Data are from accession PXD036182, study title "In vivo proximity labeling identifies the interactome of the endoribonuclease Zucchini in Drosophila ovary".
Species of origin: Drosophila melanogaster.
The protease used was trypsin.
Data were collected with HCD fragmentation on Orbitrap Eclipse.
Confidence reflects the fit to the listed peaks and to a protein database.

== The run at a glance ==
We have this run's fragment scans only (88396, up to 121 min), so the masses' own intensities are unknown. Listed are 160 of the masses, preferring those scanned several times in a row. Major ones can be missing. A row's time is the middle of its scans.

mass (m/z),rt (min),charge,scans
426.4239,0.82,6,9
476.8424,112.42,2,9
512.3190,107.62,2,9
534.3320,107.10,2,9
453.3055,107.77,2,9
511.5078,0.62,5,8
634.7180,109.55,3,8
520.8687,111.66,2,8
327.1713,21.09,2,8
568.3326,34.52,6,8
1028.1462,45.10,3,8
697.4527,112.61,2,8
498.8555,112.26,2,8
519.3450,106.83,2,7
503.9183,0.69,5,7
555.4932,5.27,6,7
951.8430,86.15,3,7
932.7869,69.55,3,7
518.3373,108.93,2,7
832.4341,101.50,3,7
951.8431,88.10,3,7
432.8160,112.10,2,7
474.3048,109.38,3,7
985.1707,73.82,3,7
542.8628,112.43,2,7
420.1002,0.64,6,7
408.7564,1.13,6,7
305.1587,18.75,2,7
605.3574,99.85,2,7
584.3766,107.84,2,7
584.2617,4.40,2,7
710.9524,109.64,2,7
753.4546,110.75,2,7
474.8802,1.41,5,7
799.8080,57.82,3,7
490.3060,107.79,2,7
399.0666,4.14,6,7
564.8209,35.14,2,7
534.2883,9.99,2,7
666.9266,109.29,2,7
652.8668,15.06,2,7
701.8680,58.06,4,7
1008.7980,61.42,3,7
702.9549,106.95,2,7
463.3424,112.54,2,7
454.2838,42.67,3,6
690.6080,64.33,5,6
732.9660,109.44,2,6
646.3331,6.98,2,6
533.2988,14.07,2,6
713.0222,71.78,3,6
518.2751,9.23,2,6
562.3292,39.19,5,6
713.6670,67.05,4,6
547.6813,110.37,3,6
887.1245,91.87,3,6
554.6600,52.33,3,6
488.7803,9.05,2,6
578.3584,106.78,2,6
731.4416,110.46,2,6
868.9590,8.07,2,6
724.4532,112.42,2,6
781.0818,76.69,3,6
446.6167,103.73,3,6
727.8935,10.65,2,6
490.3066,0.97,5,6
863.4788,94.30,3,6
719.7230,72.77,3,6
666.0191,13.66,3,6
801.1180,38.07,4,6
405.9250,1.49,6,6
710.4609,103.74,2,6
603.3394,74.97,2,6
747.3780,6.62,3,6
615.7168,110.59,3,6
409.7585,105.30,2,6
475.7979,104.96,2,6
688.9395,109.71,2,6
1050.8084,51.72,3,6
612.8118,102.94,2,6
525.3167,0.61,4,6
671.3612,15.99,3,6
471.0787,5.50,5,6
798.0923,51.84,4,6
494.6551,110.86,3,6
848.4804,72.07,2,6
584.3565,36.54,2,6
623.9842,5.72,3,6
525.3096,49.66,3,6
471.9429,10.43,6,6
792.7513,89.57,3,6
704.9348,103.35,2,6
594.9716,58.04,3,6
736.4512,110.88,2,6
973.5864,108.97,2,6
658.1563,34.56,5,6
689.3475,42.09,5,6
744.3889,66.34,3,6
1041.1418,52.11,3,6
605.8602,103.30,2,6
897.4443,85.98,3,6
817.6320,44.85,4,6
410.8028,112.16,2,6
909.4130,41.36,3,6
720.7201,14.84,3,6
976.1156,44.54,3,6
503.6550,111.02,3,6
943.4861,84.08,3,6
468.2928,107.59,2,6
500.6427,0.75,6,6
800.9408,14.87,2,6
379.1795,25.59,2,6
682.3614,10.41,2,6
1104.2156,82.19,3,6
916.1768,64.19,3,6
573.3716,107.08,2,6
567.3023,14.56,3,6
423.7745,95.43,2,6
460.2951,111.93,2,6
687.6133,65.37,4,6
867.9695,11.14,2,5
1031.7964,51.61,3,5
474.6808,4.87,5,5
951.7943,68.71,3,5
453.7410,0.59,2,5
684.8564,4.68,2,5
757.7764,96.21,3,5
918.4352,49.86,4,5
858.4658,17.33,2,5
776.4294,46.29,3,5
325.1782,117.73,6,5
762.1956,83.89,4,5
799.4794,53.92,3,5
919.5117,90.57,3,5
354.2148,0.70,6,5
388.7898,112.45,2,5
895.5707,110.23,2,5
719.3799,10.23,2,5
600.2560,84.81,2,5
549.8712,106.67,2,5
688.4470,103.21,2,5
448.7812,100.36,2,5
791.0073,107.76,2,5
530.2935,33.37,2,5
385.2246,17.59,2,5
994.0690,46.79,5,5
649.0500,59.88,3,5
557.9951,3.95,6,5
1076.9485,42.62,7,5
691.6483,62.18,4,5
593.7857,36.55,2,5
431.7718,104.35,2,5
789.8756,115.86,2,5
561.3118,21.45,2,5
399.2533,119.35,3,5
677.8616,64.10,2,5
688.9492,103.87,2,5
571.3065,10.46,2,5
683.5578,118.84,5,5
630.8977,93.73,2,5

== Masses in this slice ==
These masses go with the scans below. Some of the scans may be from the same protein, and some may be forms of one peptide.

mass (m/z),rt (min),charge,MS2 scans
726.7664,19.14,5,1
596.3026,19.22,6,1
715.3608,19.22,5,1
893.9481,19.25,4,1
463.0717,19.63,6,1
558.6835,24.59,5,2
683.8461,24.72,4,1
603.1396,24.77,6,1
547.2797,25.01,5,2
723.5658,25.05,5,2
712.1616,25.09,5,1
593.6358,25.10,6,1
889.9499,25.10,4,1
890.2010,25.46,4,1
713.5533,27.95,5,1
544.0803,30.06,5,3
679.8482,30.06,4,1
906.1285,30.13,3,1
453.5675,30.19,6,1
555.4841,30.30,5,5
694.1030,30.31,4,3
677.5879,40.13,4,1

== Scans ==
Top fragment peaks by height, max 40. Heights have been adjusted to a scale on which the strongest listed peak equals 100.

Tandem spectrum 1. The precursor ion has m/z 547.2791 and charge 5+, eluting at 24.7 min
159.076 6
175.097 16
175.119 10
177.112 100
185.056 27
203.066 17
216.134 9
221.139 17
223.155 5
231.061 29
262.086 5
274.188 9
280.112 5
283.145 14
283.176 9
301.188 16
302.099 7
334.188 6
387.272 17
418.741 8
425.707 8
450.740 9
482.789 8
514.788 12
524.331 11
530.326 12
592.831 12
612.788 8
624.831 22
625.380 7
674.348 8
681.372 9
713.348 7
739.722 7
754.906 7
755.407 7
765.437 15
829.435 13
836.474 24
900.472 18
Sequences that fit:
1. DDASKPVHLTC[Carbamidomethyl]FIGYKAGM[Oxidation]THIVR | 99%
Source protein: Large ribosomal subunit protein uL3 (RpL3, O16797)
Peak assignments:
- 231.061: b2
- 836.474: y8-64
- 624.831: y11^2
- 900.472: y8
- 387.272: y3
- 203.066: a2
- 765.437: y7-64
- 829.435: y7
- 514.788: y9^2
- 592.831: y11-64^2
- 524.331: y4
- 175.119: y1
- 681.372: y12^2
- 274.188: y2
- 450.740: y8^2
- 425.707: b8^2
- 418.741: y8-64^2
- 482.789: y9-64^2
- 612.788: b11^2
- 755.407: y13^2+i
- 754.906: y13^2
- 625.380: y5
- 302.099: b3
- 713.348: b7
- 334.188: int PVH

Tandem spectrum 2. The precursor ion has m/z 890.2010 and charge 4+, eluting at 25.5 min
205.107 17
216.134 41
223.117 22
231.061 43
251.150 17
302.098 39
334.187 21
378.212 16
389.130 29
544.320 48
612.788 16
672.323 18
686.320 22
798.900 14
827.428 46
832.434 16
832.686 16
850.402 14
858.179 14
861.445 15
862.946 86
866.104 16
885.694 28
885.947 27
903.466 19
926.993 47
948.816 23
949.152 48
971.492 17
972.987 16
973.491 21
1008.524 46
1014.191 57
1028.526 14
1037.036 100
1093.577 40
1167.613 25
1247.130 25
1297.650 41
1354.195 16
Sequences that fit:
1. DDASKPVHLTC[Carbamidomethyl]FIGYKAGMTHIVREADRPGSK via the M+1 peak | 99%
Source protein: Large ribosomal subunit protein uL3 (RpL3, O16797)
Peak assignments:
- 1037.036: y19^2
- 862.946: y16^2
- 1014.191: y27^3
- 949.152: y25^3+i
- 544.320: y5
- 926.993: y17^2
- 827.428: y15^2
- 1008.524: y18^2
- 231.061: b2
- 1297.650: y23^2
- 216.134: y2-18
- 1093.577: y20^2
- 302.098: b3
- 389.130: b4
- 885.694: p-17^4
- 885.947: p-17^4+i
- 1247.130: y22^2
- 948.816: y25^3
- 686.320: b12^2
- 334.187: int PVH
- 251.150: int HL
- 832.686: y30^4+i
- 612.788: b11^2
- 1354.195: y24^2
- 832.434: y30^4
- 1028.526: y19-17^2
- 850.402: b8

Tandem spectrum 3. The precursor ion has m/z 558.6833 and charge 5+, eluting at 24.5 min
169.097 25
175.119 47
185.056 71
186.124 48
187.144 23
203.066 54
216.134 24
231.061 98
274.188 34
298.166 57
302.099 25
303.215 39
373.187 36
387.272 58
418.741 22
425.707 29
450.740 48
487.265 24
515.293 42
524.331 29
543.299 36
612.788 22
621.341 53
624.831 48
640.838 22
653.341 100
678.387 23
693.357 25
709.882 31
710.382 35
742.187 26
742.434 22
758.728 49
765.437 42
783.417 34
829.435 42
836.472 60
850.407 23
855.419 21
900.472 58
Against scan 1, the neutral mass is about 57.02 Da heavier. Shared peaks include scan 1's b11^2, y1, y2, y3, y4, y7, y8 and y8^2. Moved by the same mass, divided by the ion's charge: that scan's y9^2 to 543.299, y11^2 to 653.341, y12^2 to 709.882, y13^2 to 783.417.
Sequences that fit:
1. DDASKPVHLTC[Carbamidomethyl]FIGYK[Carbamidomethyl]AGM[Oxidation]THIVR | 90%
Source protein: Large ribosomal subunit protein uL3 (RpL3, O16797)
Peak assignments:
- 653.341: y11^2
- 231.061: b2
- 836.472: y8-64
- 900.472: y8
- 387.272: y3
- 203.066: a2
- 621.341: y11-64^2
- 450.740: y8^2
- 624.831: y10^2
- 175.119: y1
- 829.435: y7
- 765.437: y7-64
- 543.299: y9^2
- 710.382: y12^2+i
- 274.188: y2
- 783.417: y13^2
- 709.882: y12^2
- 524.331: y4
- 425.707: b8^2
- 302.099: b3
- 216.134: int SK
- 850.407: b8
- 612.788: b11^2
- 418.741: y8-64^2

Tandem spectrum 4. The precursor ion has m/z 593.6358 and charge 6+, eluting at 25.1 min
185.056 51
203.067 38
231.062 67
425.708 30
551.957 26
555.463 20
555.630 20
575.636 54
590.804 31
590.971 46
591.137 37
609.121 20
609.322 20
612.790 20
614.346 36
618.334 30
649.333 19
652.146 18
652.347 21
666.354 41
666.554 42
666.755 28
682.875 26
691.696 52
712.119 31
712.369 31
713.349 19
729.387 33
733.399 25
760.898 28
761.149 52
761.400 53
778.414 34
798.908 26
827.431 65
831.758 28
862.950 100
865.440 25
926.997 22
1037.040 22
Relative to scan 3, the neutral mass is about 767.39 Da heavier. Shared peaks include scan 3's b2, b8^2 and b11^2. Shifted by that mass, divided by the ion's charge: scan 3's y9^2 to 926.997 (y17^2 here), y11^2 to 1037.040 (y19^2 here).
Sequences that fit:
1. DDASKPVHLTC[Carbamidomethyl]FIGYKAGMTHIVREADRPGSK | 90%
Source protein: Large ribosomal subunit protein uL3 (RpL3, O16797)
Peak assignments:
- 862.950: y16^2
- 231.062: b2
- 827.431: y15^2
- 575.636: y16^3
- 691.696: y19^3
- 590.971: p-17^6+i
- 203.067: a2
- 591.137: p-17^6+2i
- 614.346: y11^2
- 778.414: y21^3
- 729.387: y20^3
- 590.804: p-17^6
- 712.369: y7-18
- 425.708: b8^2
- 618.334: y17^3
- 831.758: y22^3
- 682.875: y12^2
- 551.957: y15^3
- 865.440: y23^3
- 733.399: y13^2
- 926.997: y17^2
- 1037.040: y19^2
- 612.790: b11^2
- 713.349: b7

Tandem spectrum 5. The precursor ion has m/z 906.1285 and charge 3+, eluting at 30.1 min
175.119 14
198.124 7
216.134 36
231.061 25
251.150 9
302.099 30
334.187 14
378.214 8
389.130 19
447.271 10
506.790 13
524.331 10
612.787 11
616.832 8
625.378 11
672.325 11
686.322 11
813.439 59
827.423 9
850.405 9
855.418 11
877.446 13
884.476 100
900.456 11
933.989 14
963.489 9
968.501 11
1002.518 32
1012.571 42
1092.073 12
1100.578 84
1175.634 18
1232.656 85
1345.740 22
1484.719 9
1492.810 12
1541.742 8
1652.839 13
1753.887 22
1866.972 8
Against scan 1, this peptide measures about 16.00 Da lighter. The peaks in common include scan 1's b2, b3, b11^2, y1, y4 and y5. Shifted by that mass, divided by the ion's charge: that scan's y7 to 813.439, y8 to 884.476, y9^2 to 506.790, y11^2 to 616.832.
Sequences that fit:
1. DDASKPVHLTC[Carbamidomethyl]FIGYKAGMTHIVR | 99%
Source protein: Large ribosomal subunit protein uL3 (RpL3, O16797)
Peak assignments:
- 884.476: y8
- 1232.656: y11
- 1100.578: y19^2
- 813.439: y7
- 1012.571: y9
- 216.134: int SK
- 1002.518: y17^2
- 302.099: b3
- 231.061: b2
- 1345.740: y12
- 1753.887: y15
- 389.130: b4
- 1175.634: y10
- 175.119: y1
- 933.989: y16^2
- 334.187: int PVH
- 506.790: y9^2
- 1652.839: y14
- 877.446: y15^2
- 1492.810: y13
- 1092.073: y19-17^2
- 900.456: p-17^3
- 625.378: y5
- 686.322: b12^2
- 612.787: b11^2
- 524.331: y4
- 447.271: int PVHL
- 1484.719: b13
- 963.489: b9
- 251.150: int HL
- 850.405: b8
- 1541.742: b14
- 616.832: y11^2
- 1866.972: y16
- 198.124: int SK-18

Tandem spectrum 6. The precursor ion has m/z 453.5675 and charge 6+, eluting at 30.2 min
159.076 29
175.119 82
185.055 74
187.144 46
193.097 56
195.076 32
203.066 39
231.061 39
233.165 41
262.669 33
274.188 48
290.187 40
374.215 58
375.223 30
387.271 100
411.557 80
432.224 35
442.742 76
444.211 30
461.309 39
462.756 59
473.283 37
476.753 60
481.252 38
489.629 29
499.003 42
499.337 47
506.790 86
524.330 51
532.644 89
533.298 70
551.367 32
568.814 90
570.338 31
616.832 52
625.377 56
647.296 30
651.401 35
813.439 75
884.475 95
The same neutral mass as scan 5, in a different charge state and at about the same time. The peaks in common include scan 5's b2, y1, y4, y5, y7, y8, y9^2 and y11^2.
Sequences that fit:
1. DDASKPVHLTC[Carbamidomethyl]FIGYKAGMTHIVR | 90%
Source protein: Large ribosomal subunit protein uL3 (RpL3, O16797)
Peak assignments:
- 387.271: y3
- 884.475: y8
- 506.790: y9^2
- 175.119: y1
- 411.557: y11^3
- 442.742: y8^2
- 813.439: y7
- 625.377: y5
- 616.832: y11^2
- 524.330: y4
- 274.188: y2
- 203.066: a2
- 231.061: b2
- 262.669: y4^2
- 159.076: int AS

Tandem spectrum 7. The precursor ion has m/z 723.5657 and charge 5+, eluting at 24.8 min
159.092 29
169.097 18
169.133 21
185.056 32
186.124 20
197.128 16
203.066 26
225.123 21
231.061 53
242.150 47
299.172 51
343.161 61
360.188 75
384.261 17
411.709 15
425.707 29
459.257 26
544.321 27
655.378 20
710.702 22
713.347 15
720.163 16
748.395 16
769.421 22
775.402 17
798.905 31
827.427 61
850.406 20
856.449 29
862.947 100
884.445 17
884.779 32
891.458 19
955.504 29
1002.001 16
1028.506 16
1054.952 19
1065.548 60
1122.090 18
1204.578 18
Sequences that fit:
1. DDASKPVHLTC[Carbamidomethyl]FIGYK[Carbamidomethyl]AGMTHIVREADRPGSK | 35%
2. anything else | 65%
Source protein: Large ribosomal subunit protein uL3 (RpL3, O16797), if the peptide is right
Peak assignments:
- 862.947: y16^2
- 827.427: y15^2
- 1065.548: y19^2
- 231.061: b2
- 884.779: y23^3+i
- 425.707: b8^2
- 955.504: y17^2
- 544.321: y5
- 203.066: a2
- 710.702: y19^3
- 169.133: int PV-28
- 850.406: b8
- 1122.090: y20^2
- 884.445: y23^3
- 748.395: y20^3
- 720.163: p-17^5
- 197.128: int PV
- 713.347: b7

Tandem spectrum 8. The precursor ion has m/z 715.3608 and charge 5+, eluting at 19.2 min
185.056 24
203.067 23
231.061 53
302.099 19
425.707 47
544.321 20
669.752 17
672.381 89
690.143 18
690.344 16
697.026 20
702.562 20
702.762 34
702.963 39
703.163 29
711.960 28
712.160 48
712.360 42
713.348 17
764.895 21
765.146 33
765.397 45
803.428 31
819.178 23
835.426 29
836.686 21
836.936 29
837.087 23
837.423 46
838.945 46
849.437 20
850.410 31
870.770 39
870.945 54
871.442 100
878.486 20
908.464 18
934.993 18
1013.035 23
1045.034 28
Against scan 4, this peptide measures about 16.00 Da heavier. Recurring here: scan 4's b2, b7 and b8^2. Shifted by that mass, divided by the ion's charge: scan 4's y15^2 to 835.426, y16^2 to 870.945, y17^2 to 934.993, y19^2 to 1045.034, y19^3 to 697.026.
Sequences that fit:
1. DDASKPVHLTC[Carbamidomethyl]FIGYKAGM[Oxidation]THIVREADRPGSK | 90%
Source protein: Large ribosomal subunit protein uL3 (RpL3, O16797)
Peak assignments:
- 871.442: y16^2+i
- 870.945: y16^2
- 231.061: b2
- 712.160: p-17^5+i
- 425.707: b8^2
- 838.945: y16-64^2
- 837.423: y22^3+i
- 712.360: p-17^5+2i
- 702.963: p-64^5+2i
- 870.770: y23^3
- 702.762: p-64^5+i
- 803.428: y15-64^2
- 850.410: b8
- 835.426: y15^2
- 703.163: p-64^5+3i
- 711.960: p-17^5
- 1045.034: y19^2
- 1013.035: y19-64^2
- 203.067: a2
- 837.087: y22^3
- 697.026: y19^3
- 702.562: p-64^5
- 544.321: y5
- 302.099: b3
- 908.464: y24^3
- 934.993: y17^2
- 713.348: b7

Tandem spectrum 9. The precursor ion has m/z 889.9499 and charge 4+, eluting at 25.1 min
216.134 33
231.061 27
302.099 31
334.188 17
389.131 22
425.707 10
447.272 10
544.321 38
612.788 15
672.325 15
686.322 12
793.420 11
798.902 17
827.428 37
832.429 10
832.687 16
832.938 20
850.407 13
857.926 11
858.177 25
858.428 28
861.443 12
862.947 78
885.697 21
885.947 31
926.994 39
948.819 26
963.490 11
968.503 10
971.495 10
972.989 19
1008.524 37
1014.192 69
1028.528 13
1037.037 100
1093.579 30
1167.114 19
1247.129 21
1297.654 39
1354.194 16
Same neutral mass as scan 4, in a different charge state and at about the same time. Recurring here: that scan's b2, b8^2, b11^2, y15^2, y16^2, y17^2 and y19^2.
Sequences that fit:
1. DDASKPVHLTC[Carbamidomethyl]FIGYKAGMTHIVREADRPGSK | 99%
Source protein: Large ribosomal subunit protein uL3 (RpL3, O16797)
Peak assignments:
- 1037.037: y19^2
- 862.947: y16^2
- 1014.192: y27^3
- 926.994: y17^2
- 1297.654: y23^2
- 544.321: y5
- 1008.524: y18^2
- 827.428: y15^2
- 216.134: y2-18
- 885.947: p-17^4+i
- 302.099: b3
- 1093.579: y20^2
- 231.061: b2
- 948.819: y25^3
- 389.131: b4
- 1247.129: y22^2
- 885.697: p-17^4
- 1167.114: y21^2
- 334.188: int PVH
- 1354.194: y24^2
- 612.788: b11^2
- 1028.528: y19-17^2
- 850.407: b8
- 686.322: b12^2
- 963.490: b9
- 425.707: b8^2
- 447.272: int PVHL

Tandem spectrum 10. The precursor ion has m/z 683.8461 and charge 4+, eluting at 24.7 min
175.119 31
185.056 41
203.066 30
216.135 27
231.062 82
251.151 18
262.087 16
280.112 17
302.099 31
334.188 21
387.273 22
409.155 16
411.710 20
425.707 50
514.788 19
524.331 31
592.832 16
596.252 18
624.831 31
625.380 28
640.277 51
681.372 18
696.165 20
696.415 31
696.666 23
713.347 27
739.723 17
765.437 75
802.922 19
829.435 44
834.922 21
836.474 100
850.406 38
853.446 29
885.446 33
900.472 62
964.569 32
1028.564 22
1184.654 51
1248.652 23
The same neutral mass as scan 1, in a different charge state and at about the same time. The peaks in common include scan 1's y3, y4, y5, y7, y8, y9^2, y11^2 and y12^2.
Sequences that fit:
1. DDASKPVHLTC[Carbamidomethyl]FIGYKAGM[Oxidation]THIVR | 99%
Source protein: Large ribosomal subunit protein uL3 (RpL3, O16797)
Peak assignments:
- 836.474: y8-64
- 231.062: b2
- 765.437: y7-64
- 900.472: y8
- 1184.654: y11-64
- 425.707: b8^2
- 829.435: y7
- 850.406: b8
- 885.446: y15^2
- 964.569: y9-64
- 302.099: b3
- 175.119: y1
- 624.831: y11^2
- 524.331: y4
- 203.066: a2
- 853.446: y15-64^2
- 625.380: y5
- 713.347: b7
- 216.135: int SK
- 1248.652: y11
- 1028.564: y9
- 387.273: y3
- 334.188: int PVH
- 834.922: y14^2
- 514.788: y9^2
- 802.922: y14-64^2
- 251.151: int HL
- 681.372: y12^2
- 592.832: y11-64^2
- 409.155: int TC[Carbamidomethyl]F
- 262.087: int TC[Carbamidomethyl]

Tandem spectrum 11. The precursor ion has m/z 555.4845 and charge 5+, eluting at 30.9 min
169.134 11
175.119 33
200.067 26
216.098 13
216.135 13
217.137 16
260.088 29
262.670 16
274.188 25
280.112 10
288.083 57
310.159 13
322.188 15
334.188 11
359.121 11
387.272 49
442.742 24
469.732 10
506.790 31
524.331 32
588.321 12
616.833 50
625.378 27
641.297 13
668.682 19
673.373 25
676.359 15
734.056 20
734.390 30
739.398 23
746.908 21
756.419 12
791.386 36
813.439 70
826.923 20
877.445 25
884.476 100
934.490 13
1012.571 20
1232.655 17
Compared with scan 5, the neutral mass is about 57.02 Da heavier. The peaks in common include scan 5's y5, y7, y8, y9, y9^2, y11, y11^2 and y15^2. Moved by the same mass, divided by the ion's charge: that scan's b2 to 288.083, b3 to 359.121, b11^2 to 641.297.
Sequences that fit:
1. [Carbamidomethyl]-DDASKPVHLTC[Carbamidomethyl]FIGYKAGMTHIVR | 75%
2. anything else | 25%
Source protein: Large ribosomal subunit protein uL3 (RpL3, O16797), if the peptide is right
Peak assignments:
- 884.476: y8
- 813.439: y7
- 288.083: b2
- 616.833: y11^2
- 387.272: y3
- 175.119: y1
- 524.331: y4
- 506.790: y9^2
- 734.390: y19^3+i
- 260.088: a2
- 625.378: y5
- 877.445: y15^2
- 673.373: y12^2
- 274.188: y2
- 442.742: y8^2
- 739.398: y6-17
- 746.908: y13^2
- 734.056: y19^3
- 1012.571: y9
- 826.923: y14^2
- 668.682: y17^3
- 1232.655: y11
- 262.670: y4^2
- 216.135: int SK
- 641.297: b11^2
- 756.419: y6
- 588.321: y10^2
- 334.188: int PVH
- 359.121: b3

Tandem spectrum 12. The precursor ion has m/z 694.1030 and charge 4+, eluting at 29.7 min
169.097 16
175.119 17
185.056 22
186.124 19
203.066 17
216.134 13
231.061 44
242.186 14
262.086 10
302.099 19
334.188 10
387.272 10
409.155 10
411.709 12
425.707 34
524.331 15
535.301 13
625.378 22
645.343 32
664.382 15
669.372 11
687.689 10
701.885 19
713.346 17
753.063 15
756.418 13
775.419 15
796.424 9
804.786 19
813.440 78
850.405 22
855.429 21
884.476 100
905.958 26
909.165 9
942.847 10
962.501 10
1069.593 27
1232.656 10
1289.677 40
Against scan 5, the neutral mass is about 57.02 Da heavier. Recurring here: that scan's b2, b3, b8, y1, y4, y5, y7 and y8. Shifted by that mass, divided by the ion's charge: scan 5's y9 to 1069.593, y9^2 to 535.301, y10 to 1232.656, y11 to 1289.677, y11^2 to 645.343.
Sequences that fit:
1. DDASKPVHLTC[Carbamidomethyl]FIGYK[Carbamidomethyl]AGMTHIVR | 90%
Source protein: Large ribosomal subunit protein uL3 (RpL3, O16797)
Peak assignments:
- 884.476: y8
- 813.440: y7
- 231.061: b2
- 1289.677: y11
- 425.707: b8^2
- 645.343: y11^2
- 1069.593: y9
- 905.958: y15^2
- 625.378: y5
- 850.405: b8
- 855.429: y14^2
- 701.885: y12^2
- 302.099: b3
- 203.066: a2
- 175.119: y1
- 713.346: b7
- 753.063: y19^3
- 775.419: y13^2
- 524.331: y4
- 535.301: y9^2
- 216.134: int SK
- 756.418: y6
- 387.272: y3
- 1232.656: y10
- 962.501: y16^2
- 687.689: y17^3
- 409.155: int TC[Carbamidomethyl]F
- 262.086: int TC[Carbamidomethyl]
- 334.188: int PVH

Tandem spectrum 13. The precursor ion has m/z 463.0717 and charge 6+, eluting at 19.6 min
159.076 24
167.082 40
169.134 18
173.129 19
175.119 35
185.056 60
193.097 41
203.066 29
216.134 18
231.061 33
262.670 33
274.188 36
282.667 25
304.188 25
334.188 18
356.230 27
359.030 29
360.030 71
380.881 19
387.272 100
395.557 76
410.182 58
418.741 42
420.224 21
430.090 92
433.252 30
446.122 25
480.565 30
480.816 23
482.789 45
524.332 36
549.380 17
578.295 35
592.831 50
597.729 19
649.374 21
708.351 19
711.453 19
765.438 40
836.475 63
Sequences that fit:
1. [Carbamidomethyl]-DDASKPVHLTC[Carbamidomethyl]FIGYKAGMTHIVR | 10%
2. DDASKPVH[Carbamidomethyl]LTC[Carbamidomethyl]FIGYKAGMTHIVR | 10%
3. DDASK[Carbamidomethyl]PVHLTC[Carbamidomethyl]FIGYKAGMTHIVR | 5%
4. DDASKPVHLTC[Carbamidomethyl]FIGYK[Carbamidomethyl]AGMTHIVR | 5%
5. anything else | 70%
Same sequence; the site is what is uncertain.
Source protein: Large ribosomal subunit protein uL3 (RpL3, O16797), if the peptide is right
Peak assignments, taking the likeliest candidate:
- 387.272: y3
- 274.188: y2
- 524.332: y4
- 175.119: y1
- 262.670: y4^2
- 304.188: y5-18^2

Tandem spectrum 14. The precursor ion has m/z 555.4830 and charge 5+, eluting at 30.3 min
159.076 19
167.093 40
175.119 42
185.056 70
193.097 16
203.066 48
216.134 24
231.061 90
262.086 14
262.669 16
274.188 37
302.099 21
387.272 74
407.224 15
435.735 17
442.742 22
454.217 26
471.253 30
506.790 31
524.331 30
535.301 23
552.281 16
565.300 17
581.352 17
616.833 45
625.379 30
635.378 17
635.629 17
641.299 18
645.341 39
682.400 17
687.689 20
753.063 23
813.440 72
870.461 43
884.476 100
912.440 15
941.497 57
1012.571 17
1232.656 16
Sequences that fit:
1. DDASKPVH[Carbamidomethyl]LTC[Carbamidomethyl]FIGYKAGMTHIVR | 40%
2. DDASK[Carbamidomethyl]PVHLTC[Carbamidomethyl]FIGYKAGMTHIVR | 30%
3. anything else | 30%
Same sequence; the site is what is uncertain.
Source protein: Large ribosomal subunit protein uL3 (RpL3, O16797), if the peptide is right
Peak assignments, taking the likeliest candidate:
- 884.476: y8
- 231.061: b2
- 387.272: y3
- 813.440: y7
- 203.066: a2
- 616.833: y11^2
- 175.119: y1
- 274.188: y2
- 506.790: y9^2
- 625.379: y5
- 524.331: y4
- 454.217: b8^2
- 216.134: int SK
- 753.063: y19^3
- 442.742: y8^2
- 302.099: b3
- 687.689: y17^3
- 159.076: int AS
- 641.299: b11^2
- 1012.571: y9
- 1232.656: y11
- 552.281: b10-18^2
- 262.669: y4^2
- 407.224: y7^2
- 262.086: int TC[Carbamidomethyl]

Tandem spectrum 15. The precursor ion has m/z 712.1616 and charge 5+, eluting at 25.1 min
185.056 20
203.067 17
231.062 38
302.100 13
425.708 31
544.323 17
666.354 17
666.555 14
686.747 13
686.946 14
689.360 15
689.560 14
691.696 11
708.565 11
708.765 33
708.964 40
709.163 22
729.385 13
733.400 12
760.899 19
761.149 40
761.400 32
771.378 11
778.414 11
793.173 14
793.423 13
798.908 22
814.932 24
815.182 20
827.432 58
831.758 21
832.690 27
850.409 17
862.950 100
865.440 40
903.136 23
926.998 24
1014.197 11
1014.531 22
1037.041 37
Same neutral mass as scan 4, at another charge and at about the same time. The peaks in common include that scan's y16^2, y17^2, y19^2, y19^3, y20^3, y21^3, y22^3 and y23^3.
Sequences that fit:
1. DDASKPVHLTC[Carbamidomethyl]FIGYKAGMTHIVREADRPGSK | 99%
Source protein: Large ribosomal subunit protein uL3 (RpL3, O16797)
Peak assignments:
- 862.950: y16^2
- 827.432: y15^2
- 865.440: y23^3
- 708.964: p-17^5+i
- 231.062: b2
- 1037.041: y19^2
- 708.765: p-17^5
- 425.708: b8^2
- 926.998: y17^2
- 903.136: y24^3
- 1014.531: y27^3+i
- 709.163: p-17^5+2i
- 831.758: y22^3
- 203.067: a2
- 544.323: y5
- 850.409: b8
- 302.100: b3
- 729.385: y20^3
- 733.400: y13^2
- 771.378: b14^2
- 691.696: y19^3
- 708.565: p-18^5
- 778.414: y21^3
- 1014.197: y27^3

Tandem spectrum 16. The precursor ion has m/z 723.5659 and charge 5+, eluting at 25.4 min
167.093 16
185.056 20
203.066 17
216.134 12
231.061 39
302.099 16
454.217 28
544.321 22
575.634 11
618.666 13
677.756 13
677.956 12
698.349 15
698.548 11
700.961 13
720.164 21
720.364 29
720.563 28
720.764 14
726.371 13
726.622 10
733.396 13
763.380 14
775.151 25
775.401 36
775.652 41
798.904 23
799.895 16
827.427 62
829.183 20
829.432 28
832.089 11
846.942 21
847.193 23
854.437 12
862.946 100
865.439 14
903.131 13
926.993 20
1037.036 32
Sequences that fit:
1. DDASKPVH[Carbamidomethyl]LTC[Carbamidomethyl]FIGYKAGMTHIVREADRPGSK | 20%
2. DDASK[Carbamidomethyl]PVHLTC[Carbamidomethyl]FIGYKAGMTHIVREADRPGSK | 15%
3. anything else | 65%
Same sequence; the site is what is uncertain.
Source protein: Large ribosomal subunit protein uL3 (RpL3, O16797), if the peptide is right
Peak assignments, taking the likeliest candidate:
- 862.946: y16^2
- 827.427: y15^2
- 231.061: b2
- 1037.036: y19^2
- 720.364: p-17^5+i
- 720.563: p-17^5+2i
- 454.217: b8^2
- 544.321: y5
- 720.164: p-17^5
- 926.993: y17^2
- 203.066: a2
- 302.099: b3
- 865.439: y23^3
- 720.764: p-17^5+3i
- 903.131: y24^3
- 733.396: y13^2
- 216.134: y2-18
- 854.437: y16-17^2
- 575.634: y16^3

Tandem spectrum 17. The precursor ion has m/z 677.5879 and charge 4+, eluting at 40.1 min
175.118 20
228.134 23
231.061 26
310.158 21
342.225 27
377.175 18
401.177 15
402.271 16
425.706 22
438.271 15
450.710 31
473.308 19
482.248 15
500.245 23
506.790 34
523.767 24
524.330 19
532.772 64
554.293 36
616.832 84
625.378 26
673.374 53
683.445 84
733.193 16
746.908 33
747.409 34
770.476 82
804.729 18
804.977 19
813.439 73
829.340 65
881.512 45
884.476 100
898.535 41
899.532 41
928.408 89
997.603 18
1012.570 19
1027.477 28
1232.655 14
Relative to scan 6, the neutral mass is about 9.04 Da lighter. Shared peaks include scan 6's b2, y1, y4, y5, y7, y8, y9^2 and y11^2.
Sequences that fit:
1. DDASKPVHLTC[Trioxidation]FIGYKAGMTHIVR | 90%
Source protein: Large ribosomal subunit protein uL3 (RpL3, O16797)
Peak assignments:
- 884.476: y8
- 616.832: y11^2
- 813.439: y7
- 532.772: b10^2
- 673.374: y12^2
- 506.790: y9^2
- 747.409: y13^2+i
- 746.908: y13^2
- 231.061: b2
- 625.378: y5
- 523.767: b10-18^2
- 425.706: b8^2
- 175.118: y1
- 524.330: y4
- 1012.570: y9
- 482.248: b9^2
- 1232.655: y11

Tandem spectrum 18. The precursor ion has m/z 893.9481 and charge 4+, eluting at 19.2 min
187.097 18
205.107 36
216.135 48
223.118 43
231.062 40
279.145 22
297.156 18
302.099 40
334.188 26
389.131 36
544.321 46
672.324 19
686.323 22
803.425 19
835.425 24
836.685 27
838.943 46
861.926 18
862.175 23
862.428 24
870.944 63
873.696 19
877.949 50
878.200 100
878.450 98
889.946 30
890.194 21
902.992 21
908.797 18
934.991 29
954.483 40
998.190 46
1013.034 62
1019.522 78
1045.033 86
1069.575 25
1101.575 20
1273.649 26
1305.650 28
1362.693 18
The same neutral mass as scan 8, at another charge and at about the same time. Recurring here: scan 8's b2, b3, y5, y15^2, y16^2, y17^2 and y19^2.
Sequences that fit:
1. DDASKPVHLTC[Carbamidomethyl]FIGYKAGM[Oxidation]THIVREADRPGSK | 90%
Source protein: Large ribosomal subunit protein uL3 (RpL3, O16797)
Peak assignments:
- 878.200: p-64^4+i
- 878.450: p-64^4+2i
- 1045.033: y19^2
- 1019.522: y27^3
- 870.944: y16^2
- 1013.034: y19-64^2
- 877.949: p-64^4
- 216.135: y2-18
- 544.321: y5
- 838.943: y16-64^2
- 302.099: b3
- 231.062: b2
- 389.131: b4
- 934.991: y17^2
- 1305.650: y23^2
- 334.188: int PVH
- 1273.649: y23-64^2
- 1069.575: y20-64^2
- 862.428: y16-17^2
- 835.425: y15^2
- 686.323: b12^2
- 902.992: y17-64^2
- 1101.575: y20^2
- 803.425: y15-64^2

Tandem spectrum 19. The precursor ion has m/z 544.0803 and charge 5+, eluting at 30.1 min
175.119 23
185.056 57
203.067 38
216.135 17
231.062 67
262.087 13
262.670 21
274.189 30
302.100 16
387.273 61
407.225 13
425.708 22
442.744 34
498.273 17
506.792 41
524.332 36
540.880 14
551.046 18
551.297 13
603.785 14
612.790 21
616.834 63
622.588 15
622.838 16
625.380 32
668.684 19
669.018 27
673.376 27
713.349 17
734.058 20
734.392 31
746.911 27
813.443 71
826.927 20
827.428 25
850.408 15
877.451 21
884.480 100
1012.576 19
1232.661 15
Same neutral mass as scan 5, at another charge and at about the same time. Shared peaks include scan 5's y5, y7, y8, y9, y9^2, y11, y11^2 and y15^2.
Sequences that fit:
1. DDASKPVHLTC[Carbamidomethyl]FIGYKAGMTHIVR | 99%
Source protein: Large ribosomal subunit protein uL3 (RpL3, O16797)
Peak assignments:
- 884.480: y8
- 813.443: y7
- 231.062: b2
- 616.834: y11^2
- 387.273: y3
- 506.792: y9^2
- 203.067: a2
- 524.332: y4
- 442.744: y8^2
- 625.380: y5
- 734.392: y19^3+i
- 274.189: y2
- 746.911: y13^2
- 669.018: y17^3+i
- 673.376: y12^2
- 827.428: y14^2+i
- 175.119: y1
- 425.708: b8^2
- 877.451: y15^2
- 262.670: y4^2
- 612.790: b11^2
- 826.927: y14^2
- 734.058: y19^3
- 1012.576: y9
- 668.684: y17^3
- 216.135: int SK
- 498.273: y13^3
- 713.349: b7
- 302.100: b3
- 1232.661: y11
- 850.408: b8
- 603.785: b11-18^2
- 262.087: int TC[Carbamidomethyl]
- 407.225: y7^2

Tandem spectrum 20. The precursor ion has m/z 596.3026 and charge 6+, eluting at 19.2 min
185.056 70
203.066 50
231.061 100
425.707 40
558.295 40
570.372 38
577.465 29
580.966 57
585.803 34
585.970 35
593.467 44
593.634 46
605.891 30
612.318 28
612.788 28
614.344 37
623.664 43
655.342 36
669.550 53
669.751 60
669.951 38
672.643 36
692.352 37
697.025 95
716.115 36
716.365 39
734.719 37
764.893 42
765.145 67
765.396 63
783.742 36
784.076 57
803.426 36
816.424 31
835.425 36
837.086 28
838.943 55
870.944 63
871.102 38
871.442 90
The same neutral mass as scan 8, in a different charge state and at about the same time. The peaks in common include that scan's b2, b8^2, y15^2, y16^2, y19^3 and y22^3.
Sequences that fit:
1. DDASKPVHLTC[Carbamidomethyl]FIGYKAGM[Oxidation]THIVREADRPGSK | 90%
Source protein: Large ribosomal subunit protein uL3 (RpL3, O16797)
Peak assignments:
- 231.061: b2
- 697.025: y19^3
- 871.442: y16^2+i
- 870.944: y16^2
- 580.966: y16^3
- 784.076: y21^3+i
- 838.943: y16-64^2
- 203.066: a2
- 593.634: p-17^6+i
- 593.467: p-17^6
- 623.664: y17^3
- 425.707: b8^2
- 614.344: y11^2
- 734.719: y20^3
- 835.425: y15^2
- 783.742: y21^3
- 803.426: y15-64^2
- 612.788: b11^2
- 837.086: y22^3

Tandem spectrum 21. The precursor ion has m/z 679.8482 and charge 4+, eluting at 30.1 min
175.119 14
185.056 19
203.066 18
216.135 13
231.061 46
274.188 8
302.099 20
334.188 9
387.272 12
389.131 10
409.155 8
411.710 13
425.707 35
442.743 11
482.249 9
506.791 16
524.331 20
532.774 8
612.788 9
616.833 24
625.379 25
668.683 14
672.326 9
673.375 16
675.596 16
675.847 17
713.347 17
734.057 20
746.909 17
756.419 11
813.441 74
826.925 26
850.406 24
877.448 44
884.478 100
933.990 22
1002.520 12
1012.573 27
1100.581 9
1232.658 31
Same neutral mass as scan 5, at another charge and at about the same time. The peaks in common include scan 5's y9, y9^2, y11, y11^2, y15^2, y16^2, y17^2 and y19^2.
Sequences that fit:
1. DDASKPVHLTC[Carbamidomethyl]FIGYKAGMTHIVR | 99%
Source protein: Large ribosomal subunit protein uL3 (RpL3, O16797)
Peak assignments:
- 884.478: y8
- 813.441: y7
- 231.061: b2
- 877.448: y15^2
- 425.707: b8^2
- 1232.658: y11
- 1012.573: y9
- 826.925: y14^2
- 625.379: y5
- 850.406: b8
- 616.833: y11^2
- 933.990: y16^2
- 734.057: y19^3
- 302.099: b3
- 524.331: y4
- 203.066: a2
- 675.847: p-17^4+i
- 746.909: y13^2
- 713.347: b7
- 673.375: y12^2
- 675.596: p-17^4
- 506.791: y9^2
- 175.119: y1
- 668.683: y17^3
- 216.135: int SK
- 387.272: y3
- 1002.520: y17^2
- 756.419: y6
- 442.743: y8^2
- 389.131: b4
- 1100.581: y19^2
- 612.788: b11^2
- 482.249: b9^2
- 334.188: int PVH
- 274.188: y2
- 409.155: int TC[Carbamidomethyl]F
- 532.774: b10^2

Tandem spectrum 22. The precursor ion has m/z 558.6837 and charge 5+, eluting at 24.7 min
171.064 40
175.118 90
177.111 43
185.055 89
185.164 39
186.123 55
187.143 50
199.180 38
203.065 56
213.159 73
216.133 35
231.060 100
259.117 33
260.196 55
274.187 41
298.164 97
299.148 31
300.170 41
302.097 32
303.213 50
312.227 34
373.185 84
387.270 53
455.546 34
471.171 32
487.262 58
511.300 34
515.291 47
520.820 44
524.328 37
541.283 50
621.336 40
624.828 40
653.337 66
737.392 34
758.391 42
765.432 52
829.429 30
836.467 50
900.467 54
Sequences that fit:
1. DDASKPVHLTC[Carbamidomethyl]FIGYK[Carbamidomethyl]AGM[Oxidation]THIVR | 25%
2. DDASKPVH[Carbamidomethyl]LTC[Carbamidomethyl]FIGYKAGM[Oxidation]THIVR | 5%
3. DDASK[Carbamidomethyl]PVHLTC[Carbamidomethyl]FIGYKAGM[Oxidation]THIVR | 5%
4. anything else | 65%
Same sequence; the site is what is uncertain.
Source protein: Large ribosomal subunit protein uL3 (RpL3, O16797), if the peptide is right
Peak assignments, taking the likeliest candidate:
- 231.060: b2
- 175.118: y1
- 653.337: y11^2
- 203.065: a2
- 900.467: y8
- 387.270: y3
- 765.432: y7-64
- 836.467: y8-64
- 758.391: y19^3
- 274.187: y2
- 621.336: y11-64^2
- 624.828: y10^2
- 524.328: y4
- 259.117: b5^2
- 302.097: b3
- 829.429: y7

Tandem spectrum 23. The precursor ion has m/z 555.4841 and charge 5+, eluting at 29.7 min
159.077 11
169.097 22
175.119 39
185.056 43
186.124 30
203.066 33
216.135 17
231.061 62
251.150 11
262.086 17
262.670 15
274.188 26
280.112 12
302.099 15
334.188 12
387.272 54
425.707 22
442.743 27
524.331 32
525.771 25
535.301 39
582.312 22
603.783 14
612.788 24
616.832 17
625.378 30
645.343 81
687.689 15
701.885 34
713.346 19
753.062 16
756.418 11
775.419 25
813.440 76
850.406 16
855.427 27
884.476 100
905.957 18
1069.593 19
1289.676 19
The same neutral mass as scan 12, at another charge and at about the same time. Recurring here: that scan's y11, y11^2, y12^2, y13^2, y14^2, y15^2, y17^3 and y19^3.
Sequences that fit:
1. DDASKPVHLTC[Carbamidomethyl]FIGYK[Carbamidomethyl]AGMTHIVR | 90%
Source protein: Large ribosomal subunit protein uL3 (RpL3, O16797)
Peak assignments:
- 884.476: y8
- 645.343: y11^2
- 813.440: y7
- 231.061: b2
- 387.272: y3
- 175.119: y1
- 535.301: y9^2
- 701.885: y12^2
- 203.066: a2
- 524.331: y4
- 625.378: y5
- 855.427: y14^2
- 442.743: y8^2
- 274.188: y2
- 775.419: y13^2
- 612.788: b11^2
- 425.707: b8^2
- 1289.676: y11
- 713.346: b7
- 1069.593: y9
- 905.957: y15^2
- 616.832: y10^2
- 216.135: int SK
- 262.086: int TC[Carbamidomethyl]
- 850.406: b8
- 753.062: y19^3
- 302.099: b3
- 687.689: y17^3
- 262.670: y4^2
- 603.783: b11-18^2
- 334.188: int PVH
- 159.077: int AS
- 251.150: int HL
- 756.418: y6

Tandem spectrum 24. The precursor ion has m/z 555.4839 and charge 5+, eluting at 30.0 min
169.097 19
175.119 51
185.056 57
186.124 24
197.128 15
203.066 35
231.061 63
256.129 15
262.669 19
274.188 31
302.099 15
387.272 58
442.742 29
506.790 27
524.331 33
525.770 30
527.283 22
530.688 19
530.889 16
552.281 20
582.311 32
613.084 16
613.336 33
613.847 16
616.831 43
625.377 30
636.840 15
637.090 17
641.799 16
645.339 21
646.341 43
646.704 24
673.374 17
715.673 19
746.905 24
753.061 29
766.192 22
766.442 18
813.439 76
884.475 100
Sequences that fit:
1. DDASKPVH[Carbamidomethyl]LTC[Carbamidomethyl]FIGYKAGMTHIVR | 40%
2. DDASK[Carbamidomethyl]PVHLTC[Carbamidomethyl]FIGYKAGMTHIVR | 30%
3. anything else | 30%
Same sequence; the site is what is uncertain.
Source protein: Large ribosomal subunit protein uL3 (RpL3, O16797), if the peptide is right
Peak assignments, taking the likeliest candidate:
- 884.475: y8
- 813.439: y7
- 231.061: b2
- 387.272: y3
- 175.119: y1
- 616.831: y11^2
- 203.066: a2
- 524.331: y4
- 274.188: y2
- 625.377: y5
- 442.742: y8^2
- 753.061: y19^3
- 506.790: y9^2
- 746.905: y13^2
- 552.281: b10-18^2
- 262.669: y4^2
- 673.374: y12^2
- 302.099: b3
- 197.128: int PV

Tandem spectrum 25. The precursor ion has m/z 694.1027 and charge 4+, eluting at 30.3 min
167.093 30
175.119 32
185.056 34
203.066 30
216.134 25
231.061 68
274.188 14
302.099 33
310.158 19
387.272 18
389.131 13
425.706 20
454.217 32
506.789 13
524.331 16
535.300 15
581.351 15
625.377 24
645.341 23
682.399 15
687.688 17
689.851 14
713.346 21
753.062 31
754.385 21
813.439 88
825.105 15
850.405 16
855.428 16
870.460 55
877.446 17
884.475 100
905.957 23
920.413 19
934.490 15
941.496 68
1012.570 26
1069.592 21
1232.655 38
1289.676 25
Sequences that fit: no reliable match

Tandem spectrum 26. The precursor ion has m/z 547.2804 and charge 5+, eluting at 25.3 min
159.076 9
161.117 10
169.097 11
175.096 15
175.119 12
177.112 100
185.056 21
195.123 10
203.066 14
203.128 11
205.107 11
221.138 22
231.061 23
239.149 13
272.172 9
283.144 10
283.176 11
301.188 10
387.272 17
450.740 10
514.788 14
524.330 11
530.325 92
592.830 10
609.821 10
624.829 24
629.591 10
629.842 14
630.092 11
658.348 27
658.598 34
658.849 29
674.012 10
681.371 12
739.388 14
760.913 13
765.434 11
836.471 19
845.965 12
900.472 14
The same precursor as scan 1. The peaks in common include that scan's y1, y3, y4, y8, y8^2, y9^2, y11^2 and y12^2.
Sequences that fit:
1. DDASKPVHLTC[Carbamidomethyl]FIGYKAGM[Oxidation]THIVR | 90%
Source protein: Large ribosomal subunit protein uL3 (RpL3, O16797)
Peak assignments:
- 624.829: y11^2
- 231.061: b2
- 836.471: y8-64
- 387.272: y3
- 739.388: y19^3
- 203.066: a2
- 900.472: y8
- 514.788: y9^2
- 175.119: y1
- 681.371: y12^2
- 765.434: y7-64
- 524.330: y4
- 450.740: y8^2
- 674.012: y17^3
- 592.830: y11-64^2

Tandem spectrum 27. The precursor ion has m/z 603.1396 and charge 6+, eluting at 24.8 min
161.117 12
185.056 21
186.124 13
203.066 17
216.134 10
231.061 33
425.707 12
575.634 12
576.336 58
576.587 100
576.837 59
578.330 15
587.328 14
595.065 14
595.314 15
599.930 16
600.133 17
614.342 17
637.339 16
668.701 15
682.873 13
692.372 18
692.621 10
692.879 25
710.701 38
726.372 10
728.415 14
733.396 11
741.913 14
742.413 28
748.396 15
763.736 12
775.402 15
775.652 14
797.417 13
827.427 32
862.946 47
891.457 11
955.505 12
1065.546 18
Sequences that fit:
1. DDASKPVHLTC[Carbamidomethyl]FIGYK[Carbamidomethyl]AGMTHIVREADRPGSK | 40%
2. anything else | 60%
Source protein: Large ribosomal subunit protein uL3 (RpL3, O16797), if the peptide is right
Peak assignments:
- 862.946: y16^2
- 710.701: y19^3
- 231.061: b2
- 827.427: y15^2
- 1065.546: y19^2
- 614.342: y11^2
- 600.133: p-18^6
- 203.066: a2
- 637.339: y17^3
- 748.396: y20^3
- 797.417: y21^3
- 682.873: y12^2
- 425.707: b8^2
- 575.634: y16^3
- 955.505: y17^2
- 733.396: y13^2
- 216.134: y2-18

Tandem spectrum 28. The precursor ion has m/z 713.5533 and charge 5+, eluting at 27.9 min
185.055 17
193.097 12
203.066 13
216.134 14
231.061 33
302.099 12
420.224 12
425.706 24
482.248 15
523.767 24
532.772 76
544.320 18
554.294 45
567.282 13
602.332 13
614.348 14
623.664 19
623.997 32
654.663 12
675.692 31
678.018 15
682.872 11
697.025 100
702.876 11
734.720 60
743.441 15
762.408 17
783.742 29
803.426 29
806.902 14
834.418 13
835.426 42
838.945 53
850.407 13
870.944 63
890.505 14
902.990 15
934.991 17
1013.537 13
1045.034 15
Against scan 18, the neutral mass is about 9.03 Da lighter. The peaks in common include scan 18's b2, b3, y5, y15^2, y16^2, y17^2 and y19^2.
Sequences that fit:
1. DDASKPVHLTC[Trioxidation]FIGYKAGM[Oxidation]THIVREADRPGSK | 85%
2. anything else | 15%
Source protein: Large ribosomal subunit protein uL3 (RpL3, O16797)
Peak assignments:
- 697.025: y19^3
- 532.772: b10^2
- 870.944: y16^2
- 734.720: y20^3
- 838.945: y16-64^2
- 835.426: y15^2
- 231.061: b2
- 623.997: y17^3+i
- 783.742: y21^3
- 803.426: y15-64^2
- 425.706: b8^2
- 523.767: b10-18^2
- 623.664: y17^3
- 544.320: y5
- 934.991: y17^2
- 482.248: b9^2
- 678.018: y18^3
- 1045.034: y19^2
- 902.990: y17-64^2
- 614.348: y11^2
- 216.134: y2-18
- 203.066: a2
- 850.407: b8
- 302.099: b3
- 420.224: int GYKA
- 682.872: y12^2

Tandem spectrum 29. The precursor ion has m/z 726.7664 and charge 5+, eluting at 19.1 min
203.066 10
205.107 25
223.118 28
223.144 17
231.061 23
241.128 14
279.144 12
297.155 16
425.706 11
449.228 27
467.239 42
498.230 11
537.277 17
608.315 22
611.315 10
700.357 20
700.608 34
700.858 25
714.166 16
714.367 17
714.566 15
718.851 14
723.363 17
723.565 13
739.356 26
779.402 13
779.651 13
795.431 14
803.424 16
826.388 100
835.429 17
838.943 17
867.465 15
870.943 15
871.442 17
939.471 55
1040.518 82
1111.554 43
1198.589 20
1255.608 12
Sequences that fit:
1. DDASKPVHLTC[Carbamidomethyl]FIGYK[Carbamidomethyl]AGM[Oxidation]THIVREADRPGSK | 25%
2. DDASKPVHLTC[Carbamidomethyl]FIGYK[Carbamidomethyl]AGMTHIVREADRP[Oxidation]GSK | 5%
3. anything else | 70%
Same sequence; the site is what is uncertain.
Source protein: Large ribosomal subunit protein uL3 (RpL3, O16797), if the peptide is right
Peak assignments, taking the likeliest candidate:
- 231.061: b2
- 835.429: y15^2
- 871.442: y16^2+i
- 723.363: p-17^5
- 838.943: y16-64^2
- 803.424: y15-64^2
- 870.943: y16^2
- 723.565: p-17^5+i
- 425.706: b8^2
- 203.066: a2

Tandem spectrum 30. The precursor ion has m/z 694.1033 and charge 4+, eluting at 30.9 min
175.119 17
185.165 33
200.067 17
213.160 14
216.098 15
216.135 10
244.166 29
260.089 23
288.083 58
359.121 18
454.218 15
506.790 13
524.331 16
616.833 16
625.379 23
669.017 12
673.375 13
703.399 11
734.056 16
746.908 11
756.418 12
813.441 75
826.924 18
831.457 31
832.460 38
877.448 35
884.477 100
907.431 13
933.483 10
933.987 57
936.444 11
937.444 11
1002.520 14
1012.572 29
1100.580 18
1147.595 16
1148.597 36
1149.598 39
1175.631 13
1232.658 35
The same neutral mass as scan 23, in a different charge state. A modification may sit on another residue here, which would move the fragments between the two sites. Recurring here: that scan's y1, y4, y5, y6, y7 and y8.
Sequences that fit:
1. [Carbamidomethyl]-DDASKPVHLTC[Carbamidomethyl]FIGYKAGMTHIVR | 70%
2. anything else | 30%
Source protein: Large ribosomal subunit protein uL3 (RpL3, O16797), if the peptide is right
Peak assignments:
- 884.477: y8
- 813.441: y7
- 288.083: b2
- 933.987: y16^2
- 877.448: y15^2
- 1232.658: y11
- 185.165: int IV-28
- 1012.572: y9
- 260.089: a2
- 625.379: y5
- 359.121: b3
- 1100.580: y19^2
- 826.924: y14^2
- 175.119: y1
- 734.056: y19^3
- 616.833: y11^2
- 524.331: y4
- 454.218: b8^2
- 213.160: int IV
- 1002.520: y17^2
- 673.375: y12^2
- 506.790: y9^2
- 1175.631: y10
- 907.431: b8
- 756.418: y6
- 746.908: y13^2
- 216.135: int SK

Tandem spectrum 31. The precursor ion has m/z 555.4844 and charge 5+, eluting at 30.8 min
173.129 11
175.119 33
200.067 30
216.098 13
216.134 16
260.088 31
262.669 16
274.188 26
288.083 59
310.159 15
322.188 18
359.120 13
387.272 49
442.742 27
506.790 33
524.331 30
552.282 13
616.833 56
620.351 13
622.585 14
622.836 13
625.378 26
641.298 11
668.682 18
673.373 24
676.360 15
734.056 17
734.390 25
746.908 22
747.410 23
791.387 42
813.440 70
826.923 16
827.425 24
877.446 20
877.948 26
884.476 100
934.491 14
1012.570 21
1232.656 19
Same precursor as scan 23. A modification may sit on another residue here, which would move the fragments between the two sites. Shared peaks include that scan's y2, y3, y4, y4^2, y5, y7, y8 and y8^2.
Sequences that fit:
1. [Carbamidomethyl]-DDASKPVHLTC[Carbamidomethyl]FIGYKAGMTHIVR | 75%
2. anything else | 25%
Source protein: Large ribosomal subunit protein uL3 (RpL3, O16797), if the peptide is right
Peak assignments:
- 884.476: y8
- 813.440: y7
- 288.083: b2
- 616.833: y11^2
- 387.272: y3
- 506.790: y9^2
- 175.119: y1
- 260.088: a2
- 524.331: y4
- 442.742: y8^2
- 274.188: y2
- 877.948: y15^2+i
- 625.378: y5
- 734.390: y19^3+i
- 673.373: y12^2
- 827.425: y14^2+i
- 747.410: y13^2+i
- 746.908: y13^2
- 1012.570: y9
- 877.446: y15^2
- 1232.656: y11
- 668.682: y17^3
- 734.056: y19^3
- 216.134: int SK
- 262.669: y4^2
- 826.923: y14^2
- 552.282: b10-18^2
- 359.120: b3
- 641.298: b11^2

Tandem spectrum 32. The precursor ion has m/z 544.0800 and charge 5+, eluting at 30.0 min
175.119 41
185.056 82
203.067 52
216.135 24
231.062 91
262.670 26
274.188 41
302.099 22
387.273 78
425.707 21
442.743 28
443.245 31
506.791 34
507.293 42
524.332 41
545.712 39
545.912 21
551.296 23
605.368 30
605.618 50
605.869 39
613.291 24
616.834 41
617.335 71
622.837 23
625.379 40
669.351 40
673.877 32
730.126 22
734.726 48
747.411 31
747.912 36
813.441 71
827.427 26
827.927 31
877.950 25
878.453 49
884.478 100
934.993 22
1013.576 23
The same neutral mass as scan 5, at another charge and at about the same time. Shared peaks include that scan's b3, y1, y4, y5, y7, y8, y9^2 and y11^2.
Sequences that fit:
1. DDASKPVHLTC[Carbamidomethyl]FIGYKAGMTHIVR | 99%
Source protein: Large ribosomal subunit protein uL3 (RpL3, O16797)
Peak assignments:
- 884.478: y8
- 231.062: b2
- 387.273: y3
- 813.441: y7
- 203.067: a2
- 507.293: y9^2+i
- 274.188: y2
- 524.332: y4
- 175.119: y1
- 616.834: y11^2
- 625.379: y5
- 506.791: y9^2
- 443.245: y8^2+i
- 442.743: y8^2
- 262.670: y4^2
- 216.135: int SK
- 302.099: b3
- 425.707: b8^2

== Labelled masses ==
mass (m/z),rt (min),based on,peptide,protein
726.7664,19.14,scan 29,DDASKPVHLTC[Carbamidomethyl]FIGYK[Carbamidomethyl]AGM[Oxidation]THIVREADRPGSK (only a guess),"RpL3, if the peptide is right"
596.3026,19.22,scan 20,DDASKPVHLTC[Carbamidomethyl]FIGYKAGM[Oxidation]THIVREADRPGSK,RpL3
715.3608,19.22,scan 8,DDASKPVHLTC[Carbamidomethyl]FIGYKAGM[Oxidation]THIVREADRPGSK,RpL3
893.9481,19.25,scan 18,DDASKPVHLTC[Carbamidomethyl]FIGYKAGM[Oxidation]THIVREADRPGSK,RpL3
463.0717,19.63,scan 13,[Carbamidomethyl]-DDASKPVHLTC[Carbamidomethyl]FIGYKAGMTHIVR (only a guess),"RpL3, if the peptide is right"
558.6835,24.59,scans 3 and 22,DDASKPVHLTC[Carbamidomethyl]FIGYK[Carbamidomethyl]AGM[Oxidation]THIVR,RpL3
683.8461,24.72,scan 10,DDASKPVHLTC[Carbamidomethyl]FIGYKAGM[Oxidation]THIVR,RpL3
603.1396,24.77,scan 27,DDASKPVHLTC[Carbamidomethyl]FIGYK[Carbamidomethyl]AGMTHIVREADRPGSK (only a guess),"RpL3, if the peptide is right"
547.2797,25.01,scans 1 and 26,DDASKPVHLTC[Carbamidomethyl]FIGYKAGM[Oxidation]THIVR,RpL3
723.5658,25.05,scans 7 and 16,DDASKPVHLTC[Carbamidomethyl]FIGYK[Carbamidomethyl]AGMTHIVREADRPGSK (only a guess),"RpL3, if the peptide is right"
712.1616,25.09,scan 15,DDASKPVHLTC[Carbamidomethyl]FIGYKAGMTHIVREADRPGSK,RpL3
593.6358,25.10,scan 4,DDASKPVHLTC[Carbamidomethyl]FIGYKAGMTHIVREADRPGSK,RpL3
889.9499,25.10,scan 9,DDASKPVHLTC[Carbamidomethyl]FIGYKAGMTHIVREADRPGSK,RpL3
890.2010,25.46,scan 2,DDASKPVHLTC[Carbamidomethyl]FIGYKAGMTHIVREADRPGSK via the M+1 peak,RpL3
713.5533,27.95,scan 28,DDASKPVHLTC[Trioxidation]FIGYKAGM[Oxidation]THIVREADRPGSK,RpL3
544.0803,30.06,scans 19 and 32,DDASKPVHLTC[Carbamidomethyl]FIGYKAGMTHIVR,RpL3
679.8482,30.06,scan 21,DDASKPVHLTC[Carbamidomethyl]FIGYKAGMTHIVR,RpL3
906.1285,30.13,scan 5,DDASKPVHLTC[Carbamidomethyl]FIGYKAGMTHIVR,RpL3
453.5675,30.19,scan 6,DDASKPVHLTC[Carbamidomethyl]FIGYKAGMTHIVR,RpL3
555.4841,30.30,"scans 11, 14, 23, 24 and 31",DDASKPVHLTC[Carbamidomethyl]FIGYK[Carbamidomethyl]AGMTHIVR,RpL3
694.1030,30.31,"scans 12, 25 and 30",DDASKPVHLTC[Carbamidomethyl]FIGYK[Carbamidomethyl]AGMTHIVR,RpL3
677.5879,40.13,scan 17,DDASKPVHLTC[Trioxidation]FIGYKAGMTHIVR,RpL3

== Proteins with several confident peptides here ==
- Scans 1, 2, 3, 4, 5, 6, 8, 9, 10, 12, 15, 17, 18, 19, 20, 21, 23, 26, 28 and 32: 2 peptides of Large ribosomal subunit protein uL3 (RpL3, O16797). These scans cover residues 35-66 of its 416 residues. Scans 7, 11, 13, 14, 16, 22, 24, 27, 29, 30 and 31 may belong here too.